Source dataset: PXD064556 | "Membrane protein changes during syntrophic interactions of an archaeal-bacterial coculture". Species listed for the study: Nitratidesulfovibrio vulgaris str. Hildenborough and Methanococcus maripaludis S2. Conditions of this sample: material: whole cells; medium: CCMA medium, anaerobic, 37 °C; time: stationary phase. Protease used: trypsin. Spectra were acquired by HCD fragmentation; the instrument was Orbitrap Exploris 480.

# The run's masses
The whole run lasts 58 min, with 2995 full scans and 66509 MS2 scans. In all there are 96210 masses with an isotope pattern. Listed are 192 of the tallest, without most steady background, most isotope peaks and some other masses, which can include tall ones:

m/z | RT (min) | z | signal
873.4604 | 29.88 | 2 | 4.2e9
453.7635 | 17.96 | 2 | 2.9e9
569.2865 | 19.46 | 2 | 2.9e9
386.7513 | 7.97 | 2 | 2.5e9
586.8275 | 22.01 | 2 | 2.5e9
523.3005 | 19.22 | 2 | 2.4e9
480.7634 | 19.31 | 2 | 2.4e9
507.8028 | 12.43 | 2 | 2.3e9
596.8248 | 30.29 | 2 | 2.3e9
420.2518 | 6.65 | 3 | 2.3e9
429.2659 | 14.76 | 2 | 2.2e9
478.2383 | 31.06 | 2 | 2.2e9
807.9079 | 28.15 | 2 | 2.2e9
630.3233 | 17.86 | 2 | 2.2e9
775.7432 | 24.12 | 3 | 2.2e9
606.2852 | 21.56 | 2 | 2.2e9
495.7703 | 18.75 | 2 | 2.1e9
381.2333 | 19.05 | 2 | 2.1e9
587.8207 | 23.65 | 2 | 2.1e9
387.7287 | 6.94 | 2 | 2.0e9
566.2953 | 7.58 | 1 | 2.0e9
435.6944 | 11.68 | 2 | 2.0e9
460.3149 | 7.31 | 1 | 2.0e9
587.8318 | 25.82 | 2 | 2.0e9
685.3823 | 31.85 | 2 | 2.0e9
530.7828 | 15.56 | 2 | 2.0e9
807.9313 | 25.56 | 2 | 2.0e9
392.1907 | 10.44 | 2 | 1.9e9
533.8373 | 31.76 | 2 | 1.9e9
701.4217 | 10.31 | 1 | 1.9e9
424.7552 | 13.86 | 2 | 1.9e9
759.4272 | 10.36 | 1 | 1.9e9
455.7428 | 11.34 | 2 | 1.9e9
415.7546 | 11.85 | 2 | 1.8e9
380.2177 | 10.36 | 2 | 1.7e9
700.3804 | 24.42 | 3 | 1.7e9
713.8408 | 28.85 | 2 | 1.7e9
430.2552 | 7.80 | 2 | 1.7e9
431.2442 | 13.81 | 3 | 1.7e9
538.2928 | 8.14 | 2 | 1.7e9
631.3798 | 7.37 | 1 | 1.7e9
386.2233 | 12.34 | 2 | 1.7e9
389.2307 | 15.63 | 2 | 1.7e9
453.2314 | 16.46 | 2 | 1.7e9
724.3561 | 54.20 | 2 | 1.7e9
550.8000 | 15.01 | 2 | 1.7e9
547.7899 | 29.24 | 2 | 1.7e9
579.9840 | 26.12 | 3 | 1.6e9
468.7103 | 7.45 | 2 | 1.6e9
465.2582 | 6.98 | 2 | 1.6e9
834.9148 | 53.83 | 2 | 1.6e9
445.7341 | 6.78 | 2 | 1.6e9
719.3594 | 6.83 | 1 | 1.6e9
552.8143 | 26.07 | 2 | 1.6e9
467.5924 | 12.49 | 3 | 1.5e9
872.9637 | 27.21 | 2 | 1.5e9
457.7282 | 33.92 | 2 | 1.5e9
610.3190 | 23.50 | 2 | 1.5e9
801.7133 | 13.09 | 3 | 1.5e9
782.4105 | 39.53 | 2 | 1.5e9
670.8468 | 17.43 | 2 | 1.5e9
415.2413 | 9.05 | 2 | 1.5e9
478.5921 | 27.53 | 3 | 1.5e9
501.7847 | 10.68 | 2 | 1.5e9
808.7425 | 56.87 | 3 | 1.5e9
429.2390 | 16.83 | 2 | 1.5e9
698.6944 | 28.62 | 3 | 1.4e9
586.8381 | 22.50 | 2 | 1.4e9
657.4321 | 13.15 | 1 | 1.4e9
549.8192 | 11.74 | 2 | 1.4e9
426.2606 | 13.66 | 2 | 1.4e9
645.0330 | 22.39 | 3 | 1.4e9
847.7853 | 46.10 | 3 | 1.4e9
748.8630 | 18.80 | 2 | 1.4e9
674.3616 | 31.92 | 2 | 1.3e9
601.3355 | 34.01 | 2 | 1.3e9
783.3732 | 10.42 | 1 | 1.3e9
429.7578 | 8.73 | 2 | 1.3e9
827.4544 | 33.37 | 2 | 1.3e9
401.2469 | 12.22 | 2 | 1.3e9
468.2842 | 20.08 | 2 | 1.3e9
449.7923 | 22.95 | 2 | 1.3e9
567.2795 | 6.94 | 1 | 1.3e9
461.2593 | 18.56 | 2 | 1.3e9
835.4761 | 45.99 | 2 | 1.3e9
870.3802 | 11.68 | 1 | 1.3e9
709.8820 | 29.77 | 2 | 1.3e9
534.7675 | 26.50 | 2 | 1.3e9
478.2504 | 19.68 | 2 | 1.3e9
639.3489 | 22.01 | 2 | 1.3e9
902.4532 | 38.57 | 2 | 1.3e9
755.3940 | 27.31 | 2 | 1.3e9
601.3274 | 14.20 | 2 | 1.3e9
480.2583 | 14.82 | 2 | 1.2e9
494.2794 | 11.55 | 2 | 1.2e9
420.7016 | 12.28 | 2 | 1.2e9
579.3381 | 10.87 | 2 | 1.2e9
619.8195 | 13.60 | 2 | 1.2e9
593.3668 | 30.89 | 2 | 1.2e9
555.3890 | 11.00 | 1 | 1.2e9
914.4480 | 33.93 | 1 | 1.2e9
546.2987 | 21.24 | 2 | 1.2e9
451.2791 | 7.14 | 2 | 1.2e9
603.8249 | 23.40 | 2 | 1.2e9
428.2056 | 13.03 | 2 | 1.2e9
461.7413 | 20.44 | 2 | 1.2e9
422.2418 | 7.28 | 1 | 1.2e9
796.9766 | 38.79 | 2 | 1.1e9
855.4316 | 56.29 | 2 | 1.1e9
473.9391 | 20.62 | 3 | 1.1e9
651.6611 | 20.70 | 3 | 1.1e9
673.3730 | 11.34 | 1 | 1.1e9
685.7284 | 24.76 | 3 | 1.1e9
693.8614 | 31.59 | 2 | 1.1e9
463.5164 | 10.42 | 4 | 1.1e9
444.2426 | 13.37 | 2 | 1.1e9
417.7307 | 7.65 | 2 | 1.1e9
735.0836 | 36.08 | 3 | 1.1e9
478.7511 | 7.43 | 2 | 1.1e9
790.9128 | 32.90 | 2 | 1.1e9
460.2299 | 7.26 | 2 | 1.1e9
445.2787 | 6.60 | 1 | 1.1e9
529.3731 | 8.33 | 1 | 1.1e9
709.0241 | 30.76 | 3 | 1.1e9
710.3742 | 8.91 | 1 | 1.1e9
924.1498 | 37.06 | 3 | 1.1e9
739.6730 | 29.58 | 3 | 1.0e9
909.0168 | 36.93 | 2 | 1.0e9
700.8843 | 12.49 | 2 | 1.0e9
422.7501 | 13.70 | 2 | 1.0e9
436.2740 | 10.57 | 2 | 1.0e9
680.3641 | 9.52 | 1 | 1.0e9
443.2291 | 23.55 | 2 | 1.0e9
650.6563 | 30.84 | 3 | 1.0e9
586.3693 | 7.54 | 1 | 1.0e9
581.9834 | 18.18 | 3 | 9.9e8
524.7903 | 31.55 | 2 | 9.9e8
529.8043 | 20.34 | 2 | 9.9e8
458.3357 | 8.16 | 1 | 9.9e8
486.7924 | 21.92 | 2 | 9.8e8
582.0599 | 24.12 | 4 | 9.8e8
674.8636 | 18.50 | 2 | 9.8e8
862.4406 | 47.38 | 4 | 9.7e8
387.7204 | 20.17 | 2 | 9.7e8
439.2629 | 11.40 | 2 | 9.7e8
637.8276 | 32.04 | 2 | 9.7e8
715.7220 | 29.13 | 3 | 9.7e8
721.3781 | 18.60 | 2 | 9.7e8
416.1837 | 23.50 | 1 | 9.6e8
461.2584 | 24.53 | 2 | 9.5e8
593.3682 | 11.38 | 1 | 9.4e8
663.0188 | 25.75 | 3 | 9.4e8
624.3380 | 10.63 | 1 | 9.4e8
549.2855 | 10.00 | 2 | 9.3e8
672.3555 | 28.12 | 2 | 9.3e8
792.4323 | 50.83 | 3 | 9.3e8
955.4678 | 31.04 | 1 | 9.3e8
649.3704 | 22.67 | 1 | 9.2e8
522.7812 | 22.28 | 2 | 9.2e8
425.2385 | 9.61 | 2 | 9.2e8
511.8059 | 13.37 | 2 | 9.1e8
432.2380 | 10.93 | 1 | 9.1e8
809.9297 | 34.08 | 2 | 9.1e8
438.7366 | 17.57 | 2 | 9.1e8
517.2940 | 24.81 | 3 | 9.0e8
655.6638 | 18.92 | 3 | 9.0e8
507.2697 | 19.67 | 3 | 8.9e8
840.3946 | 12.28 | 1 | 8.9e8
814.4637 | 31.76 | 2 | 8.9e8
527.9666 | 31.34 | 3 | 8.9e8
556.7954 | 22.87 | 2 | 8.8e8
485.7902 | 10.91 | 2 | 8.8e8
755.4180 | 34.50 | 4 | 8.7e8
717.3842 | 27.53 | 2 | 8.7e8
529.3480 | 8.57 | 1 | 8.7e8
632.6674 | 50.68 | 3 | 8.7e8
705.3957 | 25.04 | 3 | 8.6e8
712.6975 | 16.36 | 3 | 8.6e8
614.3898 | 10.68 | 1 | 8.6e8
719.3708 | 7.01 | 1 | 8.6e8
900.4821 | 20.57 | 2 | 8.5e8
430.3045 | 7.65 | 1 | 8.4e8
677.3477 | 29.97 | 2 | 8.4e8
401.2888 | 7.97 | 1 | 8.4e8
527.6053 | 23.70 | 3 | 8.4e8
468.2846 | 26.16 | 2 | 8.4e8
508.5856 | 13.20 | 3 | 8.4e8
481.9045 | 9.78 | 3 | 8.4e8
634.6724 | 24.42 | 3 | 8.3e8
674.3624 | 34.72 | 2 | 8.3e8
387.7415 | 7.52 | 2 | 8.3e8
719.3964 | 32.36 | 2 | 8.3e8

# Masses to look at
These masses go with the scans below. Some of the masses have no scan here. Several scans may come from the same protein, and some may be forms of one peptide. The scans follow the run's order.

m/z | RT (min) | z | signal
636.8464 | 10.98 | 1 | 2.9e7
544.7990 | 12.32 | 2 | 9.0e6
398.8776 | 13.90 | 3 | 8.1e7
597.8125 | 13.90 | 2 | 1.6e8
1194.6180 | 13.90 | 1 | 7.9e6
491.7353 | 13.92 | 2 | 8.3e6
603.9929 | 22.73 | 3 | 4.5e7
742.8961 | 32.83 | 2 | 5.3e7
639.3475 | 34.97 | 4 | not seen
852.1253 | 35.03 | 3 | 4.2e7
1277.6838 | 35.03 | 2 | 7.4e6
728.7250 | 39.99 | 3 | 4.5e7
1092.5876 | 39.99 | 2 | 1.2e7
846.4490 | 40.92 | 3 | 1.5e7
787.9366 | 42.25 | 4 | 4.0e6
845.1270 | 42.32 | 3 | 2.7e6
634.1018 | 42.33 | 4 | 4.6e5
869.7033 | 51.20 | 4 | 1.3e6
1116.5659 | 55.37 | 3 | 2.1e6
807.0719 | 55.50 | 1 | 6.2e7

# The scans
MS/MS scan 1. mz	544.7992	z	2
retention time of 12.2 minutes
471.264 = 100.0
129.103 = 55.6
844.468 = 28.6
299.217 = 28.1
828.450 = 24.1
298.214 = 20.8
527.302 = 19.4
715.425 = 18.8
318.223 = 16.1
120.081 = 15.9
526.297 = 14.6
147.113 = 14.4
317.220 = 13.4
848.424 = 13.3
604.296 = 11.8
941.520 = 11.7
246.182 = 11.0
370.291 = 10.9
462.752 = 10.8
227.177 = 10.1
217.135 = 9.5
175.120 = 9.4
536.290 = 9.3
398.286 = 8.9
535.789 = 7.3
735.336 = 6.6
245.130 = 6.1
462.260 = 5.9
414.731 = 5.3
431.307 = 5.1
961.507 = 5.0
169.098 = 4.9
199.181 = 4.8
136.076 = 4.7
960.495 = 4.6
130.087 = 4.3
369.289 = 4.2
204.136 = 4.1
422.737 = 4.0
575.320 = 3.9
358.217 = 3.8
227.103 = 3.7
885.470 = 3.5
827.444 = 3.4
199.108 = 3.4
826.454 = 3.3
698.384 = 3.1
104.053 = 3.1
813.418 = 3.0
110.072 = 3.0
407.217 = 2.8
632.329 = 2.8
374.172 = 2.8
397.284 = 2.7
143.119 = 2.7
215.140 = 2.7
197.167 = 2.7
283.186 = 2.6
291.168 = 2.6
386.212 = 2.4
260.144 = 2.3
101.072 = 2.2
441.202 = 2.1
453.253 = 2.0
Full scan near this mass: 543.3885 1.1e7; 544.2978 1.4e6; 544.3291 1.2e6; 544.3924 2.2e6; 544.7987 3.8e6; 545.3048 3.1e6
Match: FPEGLRGQGK
Estimated probability: 99%
Assignments:
471.264,y9++
129.103,y1-H2O
844.468,y8
715.425,y7
120.081,immonium F
147.113,y1
941.520,y9
462.752,y9-NH3++
217.135,a2
536.290,prec-NH3++
535.789,prec-H2O++
245.130,b2
462.260,y9-H2O++
130.087,y1-NH3
204.136,y2
422.737,y8++
358.217,y7++
227.103,int PE
885.470,b8
827.444,y8-NH3
199.108,int PE-CO
826.454,y8-H2O
374.172,b3
101.072,immonium Q
Further peaks fit a co-eluting peptide: KIIMPTDGSK, charge 2, m/z 545.30; its peaks: y3 291.168, y6 604.296, y7 735.336, y8 848.424, y9 961.507

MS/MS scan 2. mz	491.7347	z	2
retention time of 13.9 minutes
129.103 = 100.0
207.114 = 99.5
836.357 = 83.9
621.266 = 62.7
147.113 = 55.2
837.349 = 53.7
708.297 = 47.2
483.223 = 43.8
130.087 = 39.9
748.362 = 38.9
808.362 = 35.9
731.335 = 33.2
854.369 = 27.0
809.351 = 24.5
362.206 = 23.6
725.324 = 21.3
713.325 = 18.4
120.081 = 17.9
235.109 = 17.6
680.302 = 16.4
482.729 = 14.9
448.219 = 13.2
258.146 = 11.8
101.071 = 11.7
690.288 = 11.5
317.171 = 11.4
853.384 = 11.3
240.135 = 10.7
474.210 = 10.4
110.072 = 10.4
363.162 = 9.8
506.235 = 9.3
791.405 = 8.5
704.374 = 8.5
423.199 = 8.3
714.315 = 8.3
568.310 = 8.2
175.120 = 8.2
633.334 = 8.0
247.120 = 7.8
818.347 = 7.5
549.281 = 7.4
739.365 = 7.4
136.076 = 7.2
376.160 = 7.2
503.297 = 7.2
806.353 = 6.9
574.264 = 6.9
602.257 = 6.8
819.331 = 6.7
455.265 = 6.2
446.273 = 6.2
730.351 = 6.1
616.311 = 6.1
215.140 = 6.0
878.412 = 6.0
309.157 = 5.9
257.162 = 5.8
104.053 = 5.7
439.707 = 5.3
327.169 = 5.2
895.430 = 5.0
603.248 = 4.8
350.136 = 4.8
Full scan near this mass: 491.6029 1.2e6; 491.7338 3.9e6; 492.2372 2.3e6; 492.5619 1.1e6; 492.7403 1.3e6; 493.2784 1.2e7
Match: SFDRDSQK
Estimated probability: 99%
Assignments:
129.103,y1-H2O
207.114,a2
836.357,b7
621.266,b5
147.113,y1
708.297,b6
483.223,prec-NH3++
130.087,y1-NH3
748.362,y6
808.362,a7
731.335,y6-NH3
362.206,y3
120.081,immonium F
235.109,b2
680.302,a6
482.729,prec-H2O++
448.219,y7++
258.146,y2-NH3
101.071,immonium Q
690.288,b6-H2O
317.171,y5++
506.235,b4
633.334,y5
818.347,b7-H2O
819.331,b7-NH3
730.351,y6-H2O
616.311,y5-NH3
878.412,y7-NH3
257.162,y2-H2O
439.707,y7-NH3++
895.430,y7
350.136,b3

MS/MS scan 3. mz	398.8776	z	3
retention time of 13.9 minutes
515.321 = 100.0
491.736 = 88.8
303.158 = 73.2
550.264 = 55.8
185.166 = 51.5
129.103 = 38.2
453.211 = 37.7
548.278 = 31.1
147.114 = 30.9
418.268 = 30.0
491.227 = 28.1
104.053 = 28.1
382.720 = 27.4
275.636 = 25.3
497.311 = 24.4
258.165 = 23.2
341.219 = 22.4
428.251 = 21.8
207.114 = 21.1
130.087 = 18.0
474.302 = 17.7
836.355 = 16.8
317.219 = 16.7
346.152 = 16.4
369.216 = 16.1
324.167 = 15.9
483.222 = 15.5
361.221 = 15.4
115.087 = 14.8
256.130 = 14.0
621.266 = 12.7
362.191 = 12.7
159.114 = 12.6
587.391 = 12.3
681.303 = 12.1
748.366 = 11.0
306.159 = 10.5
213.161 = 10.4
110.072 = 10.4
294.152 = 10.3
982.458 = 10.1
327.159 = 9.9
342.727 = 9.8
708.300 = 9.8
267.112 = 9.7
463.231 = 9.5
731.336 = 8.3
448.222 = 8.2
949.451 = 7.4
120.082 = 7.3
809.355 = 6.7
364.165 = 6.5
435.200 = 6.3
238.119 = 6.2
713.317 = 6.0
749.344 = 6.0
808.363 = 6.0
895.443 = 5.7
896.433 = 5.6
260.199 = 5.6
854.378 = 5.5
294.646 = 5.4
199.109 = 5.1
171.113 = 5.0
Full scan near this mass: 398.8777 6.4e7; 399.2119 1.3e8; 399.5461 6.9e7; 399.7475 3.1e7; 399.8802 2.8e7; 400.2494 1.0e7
Against scan 2, this peptide measures about 212.16 Da heavier. The two peak together, so the shorter may have broken off the longer in the ion source. The peaks in common include scan 2's y1, y6, y7 and y7++.
Match: VLSFDRDSQK
Estimated probability: 99%
Assignments:
491.736,y8++
185.166,a2
129.103,y1-H2O
548.278,y9++
147.114,y1
130.087,y1-NH3
483.222,y8-NH3++
748.366,y6
213.161,b2
982.458,y8
731.336,y6-NH3
448.222,y7++
120.082,immonium F
895.443,y7
Further peaks fit a co-eluting peptide: SVHEPMPTGIK, charge 3, m/z 399.21; its peaks: y2 260.199, y3 317.219, b3 324.167, y4 418.268, b4 453.211, y5 515.321, b5 550.264, b6 681.303

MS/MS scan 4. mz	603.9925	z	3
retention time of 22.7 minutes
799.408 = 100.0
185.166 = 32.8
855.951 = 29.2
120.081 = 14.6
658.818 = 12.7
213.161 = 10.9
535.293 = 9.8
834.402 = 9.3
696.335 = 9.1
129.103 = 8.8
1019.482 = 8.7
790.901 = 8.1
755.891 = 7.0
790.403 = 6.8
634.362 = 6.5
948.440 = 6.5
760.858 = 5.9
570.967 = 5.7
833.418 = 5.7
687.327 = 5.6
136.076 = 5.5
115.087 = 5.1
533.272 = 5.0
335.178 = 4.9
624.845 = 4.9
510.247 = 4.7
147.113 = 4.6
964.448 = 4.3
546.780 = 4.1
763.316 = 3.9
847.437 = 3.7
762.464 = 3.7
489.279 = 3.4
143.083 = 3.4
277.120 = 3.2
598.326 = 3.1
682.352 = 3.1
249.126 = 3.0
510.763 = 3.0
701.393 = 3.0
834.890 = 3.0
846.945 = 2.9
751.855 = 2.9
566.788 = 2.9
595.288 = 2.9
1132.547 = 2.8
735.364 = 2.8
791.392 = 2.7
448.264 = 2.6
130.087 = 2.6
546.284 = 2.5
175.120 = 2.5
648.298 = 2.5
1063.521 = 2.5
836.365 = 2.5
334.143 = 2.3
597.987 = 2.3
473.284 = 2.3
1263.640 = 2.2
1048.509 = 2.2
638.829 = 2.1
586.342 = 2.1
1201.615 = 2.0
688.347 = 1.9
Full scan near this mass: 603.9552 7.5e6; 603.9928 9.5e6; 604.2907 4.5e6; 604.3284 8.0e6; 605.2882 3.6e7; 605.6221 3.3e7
Compared with scan 3, this peptide measures about 615.34 Da heavier. Shared peaks include that scan's b2 and y1. Shifted by that mass, divided by the ion's charge: scan 3's y7++ to 755.891 (y13++ here), y8++ to 799.408 (y14++ here), y9++ to 855.951 (y15++ here).
Match: VLSFDRDSQKVSLGMK
Estimated probability: 99%
Assignments:
799.408,y14++
185.166,a2
855.951,y15++
120.081,immonium F
213.161,b2
535.293,y5
129.103,y1-H2O
790.901,y14-NH3++
755.891,y13++
790.403,y14-H2O++
634.362,y6
570.967,y15+++
833.418,b7
533.272,y14+++
335.178,y3
624.845,y11++
147.113,y1
847.437,y15-NH3++
762.464,y7
489.279,y9++
598.326,prec-H2O+++ isotope
682.352,y12++
846.945,y15-H2O++
448.264,y4
130.087,y1-NH3
597.987,prec-H2O+++
1048.509,b9

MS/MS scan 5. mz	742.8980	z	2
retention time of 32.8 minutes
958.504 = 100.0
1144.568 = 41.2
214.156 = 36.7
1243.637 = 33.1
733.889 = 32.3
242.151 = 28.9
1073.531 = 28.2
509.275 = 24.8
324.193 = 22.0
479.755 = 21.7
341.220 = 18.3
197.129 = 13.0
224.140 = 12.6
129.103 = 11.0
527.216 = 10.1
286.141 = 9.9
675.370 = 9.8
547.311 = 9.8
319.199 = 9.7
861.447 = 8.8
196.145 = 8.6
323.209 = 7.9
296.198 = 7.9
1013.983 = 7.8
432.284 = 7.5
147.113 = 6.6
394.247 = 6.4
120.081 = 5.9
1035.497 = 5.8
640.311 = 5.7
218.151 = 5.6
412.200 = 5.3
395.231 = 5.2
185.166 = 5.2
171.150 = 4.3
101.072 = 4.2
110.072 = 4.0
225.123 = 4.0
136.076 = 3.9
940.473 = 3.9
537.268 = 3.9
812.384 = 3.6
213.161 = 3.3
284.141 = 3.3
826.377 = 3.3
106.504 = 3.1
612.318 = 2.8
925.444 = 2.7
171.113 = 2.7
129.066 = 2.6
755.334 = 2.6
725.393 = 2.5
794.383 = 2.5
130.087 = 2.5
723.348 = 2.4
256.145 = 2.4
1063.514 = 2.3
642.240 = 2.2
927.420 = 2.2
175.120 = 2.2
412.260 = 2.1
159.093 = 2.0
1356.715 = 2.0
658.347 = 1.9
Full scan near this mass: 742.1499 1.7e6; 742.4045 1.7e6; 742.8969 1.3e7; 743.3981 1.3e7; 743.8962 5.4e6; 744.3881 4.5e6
Match: QLVADPWQDITAK
Estimated probability: 99%
Assignments:
958.504,y8
1144.568,y10
214.156,a2
1243.637,y11
733.889,prec-H2O++
242.151,b2
1073.531,y9
509.275,b5-H2O
324.193,b3-NH3
479.755,y8++
341.220,b3
224.140,b2-H2O
129.103,y1-H2O
286.141,int VAD
675.370,y6
547.311,y5
319.199,y3
861.447,y7
323.209,b3-H2O
432.284,y4
147.113,y1
394.247,b4-H2O
1035.497,b9-H2O
640.311,int PWQDI
218.151,y2
412.200,int PWQ
395.231,b4-NH3
185.166,int LV-CO
101.072,a1
225.123,b2-NH3
537.268,y9++
213.161,int LV
284.141,int PW
171.113,int VA
130.087,y1-NH3
256.145,int PW-CO
412.260,b4
159.093,immonium W
1356.715,y12
658.347,y6-NH3

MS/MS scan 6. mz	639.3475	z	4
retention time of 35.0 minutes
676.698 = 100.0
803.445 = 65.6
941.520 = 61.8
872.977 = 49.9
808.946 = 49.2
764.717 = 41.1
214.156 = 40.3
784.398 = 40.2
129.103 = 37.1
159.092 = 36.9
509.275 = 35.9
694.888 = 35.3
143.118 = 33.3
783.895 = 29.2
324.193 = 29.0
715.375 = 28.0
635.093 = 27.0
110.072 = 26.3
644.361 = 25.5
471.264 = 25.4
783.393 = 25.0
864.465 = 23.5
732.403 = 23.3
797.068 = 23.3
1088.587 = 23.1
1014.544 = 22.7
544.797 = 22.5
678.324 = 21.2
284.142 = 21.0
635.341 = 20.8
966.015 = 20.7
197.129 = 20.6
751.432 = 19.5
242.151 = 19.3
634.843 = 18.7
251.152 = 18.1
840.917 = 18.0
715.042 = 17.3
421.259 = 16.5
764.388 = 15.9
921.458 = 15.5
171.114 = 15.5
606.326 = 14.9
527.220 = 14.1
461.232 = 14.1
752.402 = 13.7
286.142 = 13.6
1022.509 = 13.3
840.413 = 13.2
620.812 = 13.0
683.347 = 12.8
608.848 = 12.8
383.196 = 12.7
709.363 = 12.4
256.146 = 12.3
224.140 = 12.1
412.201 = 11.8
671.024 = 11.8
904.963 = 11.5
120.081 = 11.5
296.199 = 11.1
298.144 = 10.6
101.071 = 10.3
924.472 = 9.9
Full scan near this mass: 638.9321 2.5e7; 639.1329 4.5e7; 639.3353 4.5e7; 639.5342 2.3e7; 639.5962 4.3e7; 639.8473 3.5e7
Match: QLVADPWQDITAKFPEGLRGQGK
Estimated probability: 99%
Assignments:
676.698,y18+++
941.520,y9
872.977,y16++
808.946,y15++
214.156,a2
129.103,y1-H2O
159.092,immonium W
509.275,b5-H2O
694.888,y13++
324.193,b3-NH3
715.375,y19+++ isotope
635.093,prec-NH3++++
644.361,y12++
471.264,y9++
864.465,y16-NH3++
1088.587,y10
1014.544,y18++
544.797,y10++
284.142,int PW
635.341,prec-NH3++++ isotope
966.015,y17++
751.432,y14++
242.151,b2
634.843,prec-H2O++++
715.042,y19+++
921.458,b8-NH3
606.326,b6-H2O
286.142,int VAD
608.848,y11++
383.196,int VADP
256.146,int PW-CO
224.140,b2-H2O
412.201,int PWQ
120.081,immonium F
101.071,a1
Further peaks fit a co-eluting peptide: AVLHPVDAPPAEWKNPLDAFTHTLEHER, charge 5, m/z 638.93; its peaks: b2 171.114, b4 421.259, y5 683.347, b7 732.403, y6 784.398, b8 803.445, y8 1022.509

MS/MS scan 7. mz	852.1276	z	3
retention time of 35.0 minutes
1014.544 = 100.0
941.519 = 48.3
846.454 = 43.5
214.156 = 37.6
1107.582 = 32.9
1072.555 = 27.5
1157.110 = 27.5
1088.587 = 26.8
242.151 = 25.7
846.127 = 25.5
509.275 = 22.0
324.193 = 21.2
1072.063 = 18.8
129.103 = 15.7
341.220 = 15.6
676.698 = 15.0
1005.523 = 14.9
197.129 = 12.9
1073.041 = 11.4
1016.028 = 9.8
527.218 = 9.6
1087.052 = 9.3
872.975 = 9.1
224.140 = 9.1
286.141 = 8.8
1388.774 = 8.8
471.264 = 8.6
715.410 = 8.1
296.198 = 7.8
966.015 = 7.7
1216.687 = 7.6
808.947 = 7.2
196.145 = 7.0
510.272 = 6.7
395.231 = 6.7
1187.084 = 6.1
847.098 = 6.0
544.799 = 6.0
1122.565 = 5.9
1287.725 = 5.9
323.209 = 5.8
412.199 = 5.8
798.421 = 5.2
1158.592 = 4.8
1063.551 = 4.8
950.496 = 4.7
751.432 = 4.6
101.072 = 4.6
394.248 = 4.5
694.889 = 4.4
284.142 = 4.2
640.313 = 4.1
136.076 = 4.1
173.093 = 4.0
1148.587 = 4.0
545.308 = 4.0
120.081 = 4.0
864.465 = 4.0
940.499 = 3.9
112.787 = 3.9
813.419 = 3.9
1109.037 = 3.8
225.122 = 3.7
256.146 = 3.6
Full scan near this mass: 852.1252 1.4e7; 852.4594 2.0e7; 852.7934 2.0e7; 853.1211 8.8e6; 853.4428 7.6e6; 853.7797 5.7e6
Same neutral mass as scan 6, in a different charge state and at about the same time. Shared peaks include scan 6's y10, y10++, y13++, y14++, y15++, y16++, y17++ and y18++.
Match: QLVADPWQDITAKFPEGLRGQGK
Estimated probability: 99%
Assignments:
1014.544,y18++
941.519,y9
846.454,prec-NH3+++
214.156,a2
1107.582,y20++
1072.555,y19++ isotope
1157.110,y21++
1088.587,y10
242.151,b2
846.127,prec-H2O+++
509.275,b5-H2O
324.193,b3-NH3
1072.063,y19++
129.103,y1-H2O
341.220,b3
1005.523,b18++
872.975,y16++
224.140,b2-H2O
286.141,int VAD
1388.774,y13
471.264,y9++
966.015,y17++
1216.687,y11
808.947,y15++
395.231,b4-NH3
544.799,y10++
1287.725,y12
323.209,b3-H2O
412.199,int PWQ
798.421,b14-H2O++
1063.551,y19-NH3++
751.432,y14++
101.072,a1
394.248,b4-H2O
694.889,y13++
284.142,int PW
640.313,int PWQDI
173.093,int TA
1148.587,b10-H2O
120.081,immonium F
864.465,y16-NH3++
225.122,b2-NH3
256.146,int PW-CO

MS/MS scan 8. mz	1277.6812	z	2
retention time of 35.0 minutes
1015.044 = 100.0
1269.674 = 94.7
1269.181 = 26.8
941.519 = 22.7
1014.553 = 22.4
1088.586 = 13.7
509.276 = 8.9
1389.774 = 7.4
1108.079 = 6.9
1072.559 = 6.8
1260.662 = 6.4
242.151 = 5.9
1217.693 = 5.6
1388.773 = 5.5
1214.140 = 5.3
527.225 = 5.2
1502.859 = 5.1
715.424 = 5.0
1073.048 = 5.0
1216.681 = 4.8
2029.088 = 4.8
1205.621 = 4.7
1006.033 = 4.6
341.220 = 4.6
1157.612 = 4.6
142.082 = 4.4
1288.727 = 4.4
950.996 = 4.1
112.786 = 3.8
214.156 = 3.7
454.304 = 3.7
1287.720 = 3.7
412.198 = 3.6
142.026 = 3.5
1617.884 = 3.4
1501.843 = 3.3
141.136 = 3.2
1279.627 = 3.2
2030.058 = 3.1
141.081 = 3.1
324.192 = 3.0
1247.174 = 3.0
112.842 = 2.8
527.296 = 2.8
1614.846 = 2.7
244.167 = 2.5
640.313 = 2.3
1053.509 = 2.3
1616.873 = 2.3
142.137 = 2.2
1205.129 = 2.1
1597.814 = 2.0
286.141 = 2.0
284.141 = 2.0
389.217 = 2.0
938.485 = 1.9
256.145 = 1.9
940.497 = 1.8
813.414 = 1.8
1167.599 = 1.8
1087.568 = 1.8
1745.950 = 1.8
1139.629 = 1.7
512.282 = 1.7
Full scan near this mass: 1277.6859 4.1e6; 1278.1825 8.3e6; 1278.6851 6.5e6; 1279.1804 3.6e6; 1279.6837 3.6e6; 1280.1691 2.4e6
The same neutral mass as scan 6, at another charge and at about the same time. The peaks in common include that scan's b2, y9, y10 and y18++.
Match: QLVADPWQDITAKFPEGLRGQGK
Estimated probability: 99%
Assignments:
1269.181,prec-NH3++
941.519,y9
1014.553,y18++
1088.586,y10
509.276,b5-H2O
1389.774,y13 isotope
242.151,b2
1217.693,y11 isotope
1388.773,y13
527.225,int DPWQ
1502.859,y14 isotope
715.424,y7
1216.681,y11
1205.621,y22-NH3++ isotope
1006.033,y18-NH3++
341.220,b3
1288.727,y12 isotope
214.156,a2
1287.720,y12
412.198,int PWQ
1617.884,y15 isotope
1501.843,y14
324.192,b3-NH3
640.313,int PWQDI
1053.509,b9
1616.873,y15
1205.129,y22-NH3++
286.141,int VAD
389.217,y4
938.485,b8
1167.599,b21-NH3++

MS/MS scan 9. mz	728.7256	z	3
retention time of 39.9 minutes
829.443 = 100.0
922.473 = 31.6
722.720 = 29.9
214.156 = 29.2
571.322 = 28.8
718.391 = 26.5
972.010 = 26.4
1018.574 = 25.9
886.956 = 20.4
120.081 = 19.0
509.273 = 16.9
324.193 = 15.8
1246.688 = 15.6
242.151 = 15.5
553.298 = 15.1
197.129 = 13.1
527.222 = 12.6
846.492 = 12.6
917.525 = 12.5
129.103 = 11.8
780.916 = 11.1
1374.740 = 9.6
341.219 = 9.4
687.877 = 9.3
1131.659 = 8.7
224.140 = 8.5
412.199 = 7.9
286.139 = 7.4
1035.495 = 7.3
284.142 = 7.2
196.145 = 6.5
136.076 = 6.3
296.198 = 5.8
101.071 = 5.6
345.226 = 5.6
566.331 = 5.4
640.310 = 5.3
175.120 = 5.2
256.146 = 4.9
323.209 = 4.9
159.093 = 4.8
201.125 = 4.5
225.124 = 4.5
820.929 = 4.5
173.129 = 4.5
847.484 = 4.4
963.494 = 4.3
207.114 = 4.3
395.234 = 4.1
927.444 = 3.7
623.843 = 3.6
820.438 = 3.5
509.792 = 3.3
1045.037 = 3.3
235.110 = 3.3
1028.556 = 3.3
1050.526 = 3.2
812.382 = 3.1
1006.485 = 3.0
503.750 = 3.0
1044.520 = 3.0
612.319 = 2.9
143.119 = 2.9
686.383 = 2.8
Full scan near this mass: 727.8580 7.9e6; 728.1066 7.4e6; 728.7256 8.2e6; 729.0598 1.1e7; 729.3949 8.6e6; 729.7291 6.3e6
Compared with scan 8, the neutral mass is about 370.19 Da lighter. Shared peaks include that scan's b2 and b3. Moved by the same mass: that scan's y7 to 345.226 (y3 here), y9 to 571.322 (y5 here), y10 to 718.391 (y6 here), y11 to 846.492 (y7 here), y12 to 917.525 (y8 here).
Match: QLVADPWQDITAKFPEGLR
Estimated probability: 99%
Assignments:
829.443,y14++
922.473,y16++
722.720,prec-H2O+++
214.156,a2
571.322,y5
718.391,y6
972.010,y17++
1018.574,y9
886.956,y15++
120.081,immonium F
509.273,b5-H2O
324.193,b3-NH3
1246.688,y11
242.151,b2
846.492,y7
917.525,y8
780.916,y13++
1374.740,y12
341.219,b3
687.877,y12++
1131.659,y10
224.140,b2-H2O
412.199,int PWQ
286.139,int VAD
1035.495,b9-H2O
284.142,int PW
101.071,a1
345.226,y3
566.331,y10++
640.310,int PWQDI
175.120,y1
256.146,int PW-CO
323.209,b3-H2O
159.093,immonium W
225.124,b2-NH3
820.929,y14-NH3++
963.494,y17-NH3++
395.234,b4-NH3
623.843,y11++
820.438,y14-H2O++
509.792,y9++
1028.556,y18++

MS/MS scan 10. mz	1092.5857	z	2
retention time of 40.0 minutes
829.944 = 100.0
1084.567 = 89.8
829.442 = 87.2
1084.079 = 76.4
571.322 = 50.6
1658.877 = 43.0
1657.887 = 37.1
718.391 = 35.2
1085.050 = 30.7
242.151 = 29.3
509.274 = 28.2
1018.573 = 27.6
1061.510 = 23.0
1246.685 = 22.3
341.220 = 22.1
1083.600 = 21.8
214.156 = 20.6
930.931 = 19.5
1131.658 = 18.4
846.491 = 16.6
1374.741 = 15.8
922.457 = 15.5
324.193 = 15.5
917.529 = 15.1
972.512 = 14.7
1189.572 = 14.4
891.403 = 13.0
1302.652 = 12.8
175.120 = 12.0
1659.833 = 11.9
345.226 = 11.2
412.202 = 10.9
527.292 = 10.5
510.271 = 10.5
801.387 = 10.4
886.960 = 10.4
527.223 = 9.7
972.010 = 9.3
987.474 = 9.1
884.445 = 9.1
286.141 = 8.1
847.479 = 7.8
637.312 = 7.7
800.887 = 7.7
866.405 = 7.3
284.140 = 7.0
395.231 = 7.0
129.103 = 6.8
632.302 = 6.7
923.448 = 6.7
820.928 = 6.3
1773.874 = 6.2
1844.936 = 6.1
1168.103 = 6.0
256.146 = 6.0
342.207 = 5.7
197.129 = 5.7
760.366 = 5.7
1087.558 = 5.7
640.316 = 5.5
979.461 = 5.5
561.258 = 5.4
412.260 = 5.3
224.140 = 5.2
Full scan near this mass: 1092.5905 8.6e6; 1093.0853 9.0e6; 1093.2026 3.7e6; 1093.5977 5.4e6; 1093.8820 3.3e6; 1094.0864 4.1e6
The same neutral mass as scan 9, in a different charge state and at about the same time. The peaks in common include that scan's y8, y9, y10, y11, y12, y14++, y15++ and y17++.
Match: QLVADPWQDITAKFPEGLR
Estimated probability: 99%
Assignments:
829.944,y14++ isotope
829.442,y14++
571.322,y5
1658.877,y14 isotope
1657.887,y14
718.391,y6
242.151,b2
509.274,b5-H2O
1018.573,y9
1246.685,y11
341.220,b3
214.156,a2
1131.658,y10
846.491,y7
1374.741,y12
324.193,b3-NH3
917.529,y8
972.512,y17++ isotope
175.120,y1
345.226,y3
412.202,int PWQ
886.960,y15++
972.010,y17++
286.141,int VAD
284.140,int PW
395.231,b4-NH3
820.928,y14-NH3++
256.146,int PW-CO
640.316,int PWQDI
412.260,b4
224.140,b2-H2O

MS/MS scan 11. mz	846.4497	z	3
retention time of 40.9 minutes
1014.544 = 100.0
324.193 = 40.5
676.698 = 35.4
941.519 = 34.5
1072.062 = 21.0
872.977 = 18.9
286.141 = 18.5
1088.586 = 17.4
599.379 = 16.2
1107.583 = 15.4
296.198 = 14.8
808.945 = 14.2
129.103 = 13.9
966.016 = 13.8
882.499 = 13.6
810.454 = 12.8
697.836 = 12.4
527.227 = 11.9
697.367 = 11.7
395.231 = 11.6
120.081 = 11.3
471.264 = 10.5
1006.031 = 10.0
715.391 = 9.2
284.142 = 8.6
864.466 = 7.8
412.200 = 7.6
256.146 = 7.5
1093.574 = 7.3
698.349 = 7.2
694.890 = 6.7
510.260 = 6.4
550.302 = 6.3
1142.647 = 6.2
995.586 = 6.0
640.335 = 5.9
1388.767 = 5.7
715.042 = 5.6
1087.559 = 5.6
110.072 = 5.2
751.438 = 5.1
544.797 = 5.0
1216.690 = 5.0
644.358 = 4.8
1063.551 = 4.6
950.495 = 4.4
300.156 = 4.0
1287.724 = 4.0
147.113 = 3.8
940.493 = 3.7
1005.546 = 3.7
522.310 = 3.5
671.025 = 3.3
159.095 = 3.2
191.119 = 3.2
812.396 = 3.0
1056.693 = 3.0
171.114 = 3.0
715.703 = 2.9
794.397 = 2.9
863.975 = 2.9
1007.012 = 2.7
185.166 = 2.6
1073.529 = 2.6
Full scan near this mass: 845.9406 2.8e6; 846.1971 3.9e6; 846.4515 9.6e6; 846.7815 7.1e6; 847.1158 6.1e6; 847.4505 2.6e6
Relative to scan 8, this peptide measures about 17.02 Da lighter. Shared peaks include that scan's y9, y10, y11, y12, y13 and y18++. Shifted by that mass: scan 8's b3 to 324.193.
Match: (pyro)-QLVADPWQDITAKFPEGLRGQGK
Estimated probability: 99%
Assignments:
1014.544,y18++
324.193,b3
941.519,y9
1072.062,y19++
872.977,y16++
286.141,int VAD
1088.586,y10
1107.583,y20++
296.198,a3
808.945,y15++
129.103,y1-H2O
966.016,y17++
527.227,int DPWQ
395.231,b4
120.081,immonium F
471.264,y9++
1006.031,y18-NH3++
284.142,int PW
864.466,y16-NH3++
412.200,int PWQ
256.146,int PW-CO
694.890,y13++
510.260,b5
1388.767,y13
751.438,y14++
544.797,y10++
1216.690,y11
644.358,y12++
1063.551,y19-NH3++
300.156,int EGL
1287.724,y12
147.113,y1
1005.546,y18-H2O++
159.095,immonium W
171.114,int VA
863.975,y16-H2O++

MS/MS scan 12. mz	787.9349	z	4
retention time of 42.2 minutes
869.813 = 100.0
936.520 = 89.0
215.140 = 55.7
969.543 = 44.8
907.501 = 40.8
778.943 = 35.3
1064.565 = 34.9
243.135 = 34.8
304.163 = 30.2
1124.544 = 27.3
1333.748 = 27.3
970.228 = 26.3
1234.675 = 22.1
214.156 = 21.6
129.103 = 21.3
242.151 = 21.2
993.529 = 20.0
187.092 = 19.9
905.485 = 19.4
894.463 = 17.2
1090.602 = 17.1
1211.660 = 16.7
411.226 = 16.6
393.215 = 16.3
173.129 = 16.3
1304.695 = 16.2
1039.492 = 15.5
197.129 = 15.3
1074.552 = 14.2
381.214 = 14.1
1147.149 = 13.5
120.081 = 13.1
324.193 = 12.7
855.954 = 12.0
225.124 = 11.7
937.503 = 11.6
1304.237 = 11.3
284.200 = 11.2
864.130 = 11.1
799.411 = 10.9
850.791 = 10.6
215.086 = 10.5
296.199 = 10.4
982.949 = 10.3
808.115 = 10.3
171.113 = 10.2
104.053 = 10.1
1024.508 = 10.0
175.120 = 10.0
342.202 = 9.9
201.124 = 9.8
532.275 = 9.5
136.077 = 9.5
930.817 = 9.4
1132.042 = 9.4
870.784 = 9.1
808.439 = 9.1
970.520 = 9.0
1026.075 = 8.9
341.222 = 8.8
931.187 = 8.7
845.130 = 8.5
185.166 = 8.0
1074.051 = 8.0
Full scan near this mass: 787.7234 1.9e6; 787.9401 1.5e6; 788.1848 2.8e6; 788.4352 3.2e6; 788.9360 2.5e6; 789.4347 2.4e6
Match: ELVSLGQELELKVLSFDRDSQKVSLGMK
Estimated probability: 90%
Assignments:
869.813,y23+++
936.520,y25+++
215.140,a2
969.543,b9
907.501,y24+++
243.135,b2
129.103,y1-H2O
905.485,y16++
1090.602,y19++
1211.660,b11
411.226,b4-H2O
173.129,int SL-CO
1074.552,y10-H2O
1147.149,y20++
120.081,immonium F
324.193,b3-H2O
855.954,y15++
225.124,b2-H2O
799.411,y14++
850.791,y22+++
808.115,y21+++
171.113,int LG
104.053,immonium M
342.202,b3
201.124,int SL
1026.075,y18++
Further peaks fit a co-eluting peptide: QIVGLAVDYVDAIAK, charge 2, m/z 787.95; its peaks: b2 242.151, b3 341.222, y8 894.463, y9 993.529, y10 1064.565, y12 1234.675, y13 1333.748

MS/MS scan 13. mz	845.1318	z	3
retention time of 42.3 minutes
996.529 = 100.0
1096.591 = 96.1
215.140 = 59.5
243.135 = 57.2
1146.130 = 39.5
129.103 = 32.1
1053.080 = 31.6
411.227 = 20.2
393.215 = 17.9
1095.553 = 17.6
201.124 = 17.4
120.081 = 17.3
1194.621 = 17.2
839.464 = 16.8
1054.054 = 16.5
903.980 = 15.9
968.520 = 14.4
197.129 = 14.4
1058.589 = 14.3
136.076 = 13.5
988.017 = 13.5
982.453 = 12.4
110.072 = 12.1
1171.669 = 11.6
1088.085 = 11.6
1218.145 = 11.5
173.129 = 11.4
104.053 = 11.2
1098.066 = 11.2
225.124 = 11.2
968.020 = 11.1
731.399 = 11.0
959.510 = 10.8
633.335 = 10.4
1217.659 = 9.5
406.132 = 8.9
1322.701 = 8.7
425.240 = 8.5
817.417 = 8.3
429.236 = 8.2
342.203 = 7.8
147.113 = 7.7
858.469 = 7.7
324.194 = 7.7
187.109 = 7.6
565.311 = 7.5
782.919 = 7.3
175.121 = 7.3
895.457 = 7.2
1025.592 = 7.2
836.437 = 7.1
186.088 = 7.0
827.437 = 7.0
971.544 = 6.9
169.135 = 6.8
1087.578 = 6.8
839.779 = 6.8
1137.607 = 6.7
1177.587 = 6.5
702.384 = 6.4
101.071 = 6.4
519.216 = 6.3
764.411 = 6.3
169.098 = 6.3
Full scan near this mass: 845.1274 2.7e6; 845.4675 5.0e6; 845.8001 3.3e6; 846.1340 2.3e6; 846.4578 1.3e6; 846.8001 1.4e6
Relative to scan 12, this peptide measures about 615.34 Da lighter. Recurring here: scan 12's b2 and b3. Moved by the same mass, divided by the ion's charge: that scan's y19++ to 782.919 (y13++ here), y20++ to 839.464 (y14++ here), y25+++ to 731.399 (y19+++ here).
Match: ELVSLGQELELKVLSFDRDSQK
Estimated probability: 99%
Assignments:
996.529,y17++
1096.591,y19++
215.140,a2
243.135,b2
1146.130,y20++
129.103,y1-H2O
1053.080,y18++
411.227,b4-H2O
1095.553,y9
201.124,int SL
120.081,immonium F
1194.621,y10
839.464,y14++
903.980,y15++
968.520,y16++ isotope
988.017,y17-NH3++
982.453,y8
1088.085,y19-NH3++
173.129,int SL-CO
225.124,b2-H2O
968.020,y16++
731.399,y19+++
959.510,y16-NH3++
633.335,y5
1322.701,y11
429.236,b4
342.203,b3
147.113,y1
324.194,b3-H2O
187.109,int VS
782.919,y13++
895.457,y15-NH3++
186.088,int GQ
1087.578,y19-H2O++
1137.607,y20-NH3++
1177.587,y10-NH3
101.071,immonium Q
764.411,y20+++
169.098,int VS-H2O

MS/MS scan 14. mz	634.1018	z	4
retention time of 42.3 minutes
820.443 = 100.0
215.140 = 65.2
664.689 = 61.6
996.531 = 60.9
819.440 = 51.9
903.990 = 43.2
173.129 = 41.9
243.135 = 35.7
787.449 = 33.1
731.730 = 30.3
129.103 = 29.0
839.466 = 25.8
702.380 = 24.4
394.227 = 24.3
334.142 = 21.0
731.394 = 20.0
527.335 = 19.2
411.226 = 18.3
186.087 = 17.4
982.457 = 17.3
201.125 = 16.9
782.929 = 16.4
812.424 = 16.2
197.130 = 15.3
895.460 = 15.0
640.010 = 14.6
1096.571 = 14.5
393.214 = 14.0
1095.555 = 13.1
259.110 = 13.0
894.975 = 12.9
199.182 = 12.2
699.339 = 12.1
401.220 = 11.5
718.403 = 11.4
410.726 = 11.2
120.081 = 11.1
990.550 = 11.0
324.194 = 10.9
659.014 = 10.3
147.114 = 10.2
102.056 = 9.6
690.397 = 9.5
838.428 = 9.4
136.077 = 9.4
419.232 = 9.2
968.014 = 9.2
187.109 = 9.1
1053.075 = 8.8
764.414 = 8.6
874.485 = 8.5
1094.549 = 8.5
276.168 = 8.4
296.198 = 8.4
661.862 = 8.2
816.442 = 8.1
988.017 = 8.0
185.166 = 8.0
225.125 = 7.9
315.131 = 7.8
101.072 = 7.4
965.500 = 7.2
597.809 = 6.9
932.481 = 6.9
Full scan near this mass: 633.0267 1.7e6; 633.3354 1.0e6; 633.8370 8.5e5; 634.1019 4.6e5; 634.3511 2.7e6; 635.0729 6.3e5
Same neutral mass as scan 13, in a different charge state and at about the same time. The peaks in common include scan 13's y14++, y15++, y16++, y17++, y18++, y19++, y19+++ and y20+++.
Match: ELVSLGQELELKVLSFDRDSQK
Estimated probability: 90%
Assignments:
215.140,a2
664.689,y17+++
996.531,y17++
903.990,y15++
173.129,int SL-CO
243.135,b2
731.730,y19+++ isotope
129.103,y1-H2O
839.466,y14++
702.380,y18+++
731.394,y19+++
411.226,b4-H2O
186.087,int GQ
982.457,y8
201.125,int SL
782.929,y13++
895.460,y15-NH3++
1096.571,y19++
1095.555,y9
894.975,y15-H2O++
718.403,y12++
120.081,immonium F
324.194,b3-H2O
147.114,y1
102.056,a1
838.428,b8-H2O
968.014,y16++
187.109,int VS
1053.075,y18++
764.414,y20+++
661.862,y11++
988.017,y17-NH3++
225.125,b2-H2O
315.131,int GQE
101.072,immonium Q
597.809,y10++

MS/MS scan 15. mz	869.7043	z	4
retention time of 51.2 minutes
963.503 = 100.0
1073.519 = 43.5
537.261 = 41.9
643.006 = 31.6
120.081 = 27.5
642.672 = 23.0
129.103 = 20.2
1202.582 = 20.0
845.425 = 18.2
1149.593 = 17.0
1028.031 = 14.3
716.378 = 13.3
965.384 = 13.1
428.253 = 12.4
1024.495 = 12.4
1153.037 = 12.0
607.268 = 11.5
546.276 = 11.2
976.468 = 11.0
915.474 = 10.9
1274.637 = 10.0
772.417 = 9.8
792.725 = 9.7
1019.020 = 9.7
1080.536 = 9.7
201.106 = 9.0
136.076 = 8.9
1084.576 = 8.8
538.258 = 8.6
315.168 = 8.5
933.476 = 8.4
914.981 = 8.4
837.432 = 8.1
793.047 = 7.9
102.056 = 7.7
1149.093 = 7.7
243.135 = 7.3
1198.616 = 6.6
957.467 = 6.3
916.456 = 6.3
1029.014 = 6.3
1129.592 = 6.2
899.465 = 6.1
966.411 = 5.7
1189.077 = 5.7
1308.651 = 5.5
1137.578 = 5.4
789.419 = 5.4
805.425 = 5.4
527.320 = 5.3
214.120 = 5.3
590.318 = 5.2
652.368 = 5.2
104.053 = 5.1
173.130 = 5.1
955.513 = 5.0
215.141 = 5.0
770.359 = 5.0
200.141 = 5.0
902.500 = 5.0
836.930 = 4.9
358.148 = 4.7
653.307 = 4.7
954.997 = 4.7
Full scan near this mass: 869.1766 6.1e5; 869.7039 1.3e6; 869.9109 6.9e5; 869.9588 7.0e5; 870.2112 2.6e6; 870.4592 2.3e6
Match: VTNLVDYGAFVELEPGVEGLVHISEMSWTRK
Estimated probability: 99%
Assignments:
963.503,y17++
643.006,y17+++ isotope
120.081,immonium F
642.672,y17+++
129.103,y1-H2O
1149.593,y20++ isotope
1028.031,y18++
428.253,b4
1024.495,y8
915.474,b9-H2O
1274.637,y10
772.417,y13++
1019.020,y18-H2O++
1080.536,b10
136.076,immonium Y
1084.576,y19++
315.168,b3
933.476,b9
914.981,y16++
837.432,y14++ isotope
102.056,immonium E
1149.093,y20++
243.135,int EL
1198.616,y21++
916.456,b9-NH3
1308.651,b12
1137.578,y9
805.425,b7
527.320,b5
104.053,immonium M
173.130,a2
215.141,int EL-CO
836.930,y14++
954.997,y17-NH3++

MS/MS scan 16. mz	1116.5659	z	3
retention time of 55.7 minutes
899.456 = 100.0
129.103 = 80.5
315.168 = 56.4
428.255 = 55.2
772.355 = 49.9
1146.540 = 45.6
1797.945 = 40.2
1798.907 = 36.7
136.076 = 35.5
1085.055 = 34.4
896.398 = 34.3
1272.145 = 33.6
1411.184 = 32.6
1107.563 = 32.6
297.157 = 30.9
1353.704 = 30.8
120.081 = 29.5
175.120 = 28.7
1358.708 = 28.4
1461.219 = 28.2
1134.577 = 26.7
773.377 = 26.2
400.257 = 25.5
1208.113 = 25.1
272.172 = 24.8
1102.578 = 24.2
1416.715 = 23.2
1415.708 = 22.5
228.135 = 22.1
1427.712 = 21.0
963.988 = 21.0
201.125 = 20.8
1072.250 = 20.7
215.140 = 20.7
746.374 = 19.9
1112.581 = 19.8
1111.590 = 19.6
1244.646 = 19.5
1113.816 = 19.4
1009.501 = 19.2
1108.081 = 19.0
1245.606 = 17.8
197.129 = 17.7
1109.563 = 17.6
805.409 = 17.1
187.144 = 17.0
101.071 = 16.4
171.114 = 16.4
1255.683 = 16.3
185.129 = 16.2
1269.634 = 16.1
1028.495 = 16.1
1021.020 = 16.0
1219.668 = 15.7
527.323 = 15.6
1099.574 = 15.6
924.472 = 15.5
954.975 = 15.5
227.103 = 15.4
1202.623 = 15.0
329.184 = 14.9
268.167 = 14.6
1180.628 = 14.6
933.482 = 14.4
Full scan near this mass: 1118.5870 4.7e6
Relative to scan 15, this peptide measures about 128.11 Da lighter. Shared peaks include that scan's b3, b4, b5, b7 and b9. Moved by the same mass, divided by the ion's charge: scan 15's y8 to 896.398 (y7 here), y10 to 1146.540 (y9 here), y17++ to 899.456 (y16++ here), y18++ to 963.988 (y17++ here), y20++ to 1085.055 (y19++ here).
Match: VTNLVDYGAFVELEPGVEGLVHISEMSWTR
Estimated probability: 99%
Assignments:
899.456,y16++
315.168,b3
428.255,b4
1146.540,y9
136.076,immonium Y
1085.055,y19++
896.398,y7
1272.145,y23++
1411.184,y25++
297.157,b3-H2O
120.081,immonium F
175.120,y1
1358.708,y11
1134.577,y20++
400.257,a4
1208.113,y21++
1416.715,y12 isotope
1415.708,y12
228.135,int NL
963.988,y17++
201.125,b2
1009.501,y8
1245.606,y10
805.409,b7
171.114,int GL
527.323,b5
954.975,y17-H2O++
227.103,int EP
329.184,int TNL
933.482,b9

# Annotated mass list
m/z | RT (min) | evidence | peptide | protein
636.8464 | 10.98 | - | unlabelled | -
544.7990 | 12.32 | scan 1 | FPEGLRGQGK | rpsA
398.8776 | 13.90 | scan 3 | VLSFDRDSQK | rpsA
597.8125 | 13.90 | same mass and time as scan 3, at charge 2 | VLSFDRDSQK | rpsA
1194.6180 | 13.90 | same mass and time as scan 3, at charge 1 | VLSFDRDSQK | rpsA
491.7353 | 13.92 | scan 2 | SFDRDSQK | rpsA
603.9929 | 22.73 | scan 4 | VLSFDRDSQKVSLGMK | rpsA
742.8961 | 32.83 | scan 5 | QLVADPWQDITAK | rpsA
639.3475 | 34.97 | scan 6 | QLVADPWQDITAKFPEGLRGQGK | rpsA
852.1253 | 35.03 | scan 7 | QLVADPWQDITAKFPEGLRGQGK | rpsA
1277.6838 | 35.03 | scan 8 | QLVADPWQDITAKFPEGLRGQGK | rpsA
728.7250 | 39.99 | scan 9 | QLVADPWQDITAKFPEGLR | rpsA
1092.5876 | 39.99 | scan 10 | QLVADPWQDITAKFPEGLR | rpsA
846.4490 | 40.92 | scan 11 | (pyro)-QLVADPWQDITAKFPEGLRGQGK | rpsA
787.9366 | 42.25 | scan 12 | ELVSLGQELELKVLSFDRDSQKVSLGMK | rpsA
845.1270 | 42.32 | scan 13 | ELVSLGQELELKVLSFDRDSQK | rpsA
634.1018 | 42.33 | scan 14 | ELVSLGQELELKVLSFDRDSQK | rpsA
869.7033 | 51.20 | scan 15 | VTNLVDYGAFVELEPGVEGLVHISEMSWTRK | rpsA
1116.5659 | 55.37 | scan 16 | VTNLVDYGAFVELEPGVEGLVHISEMSWTR | rpsA
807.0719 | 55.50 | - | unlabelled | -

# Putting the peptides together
- Scans 1, 2, 3, 4, 5, 6, 7, 8, 9, 10, 11, 12, 13, 14, 15 and 16: 11 peptides of Small ribosomal subunit protein bS1 (rpsA, Q726F8, Nitratidesulfovibrio vulgaris). These scans cover residues 249-330 of its 577 residues.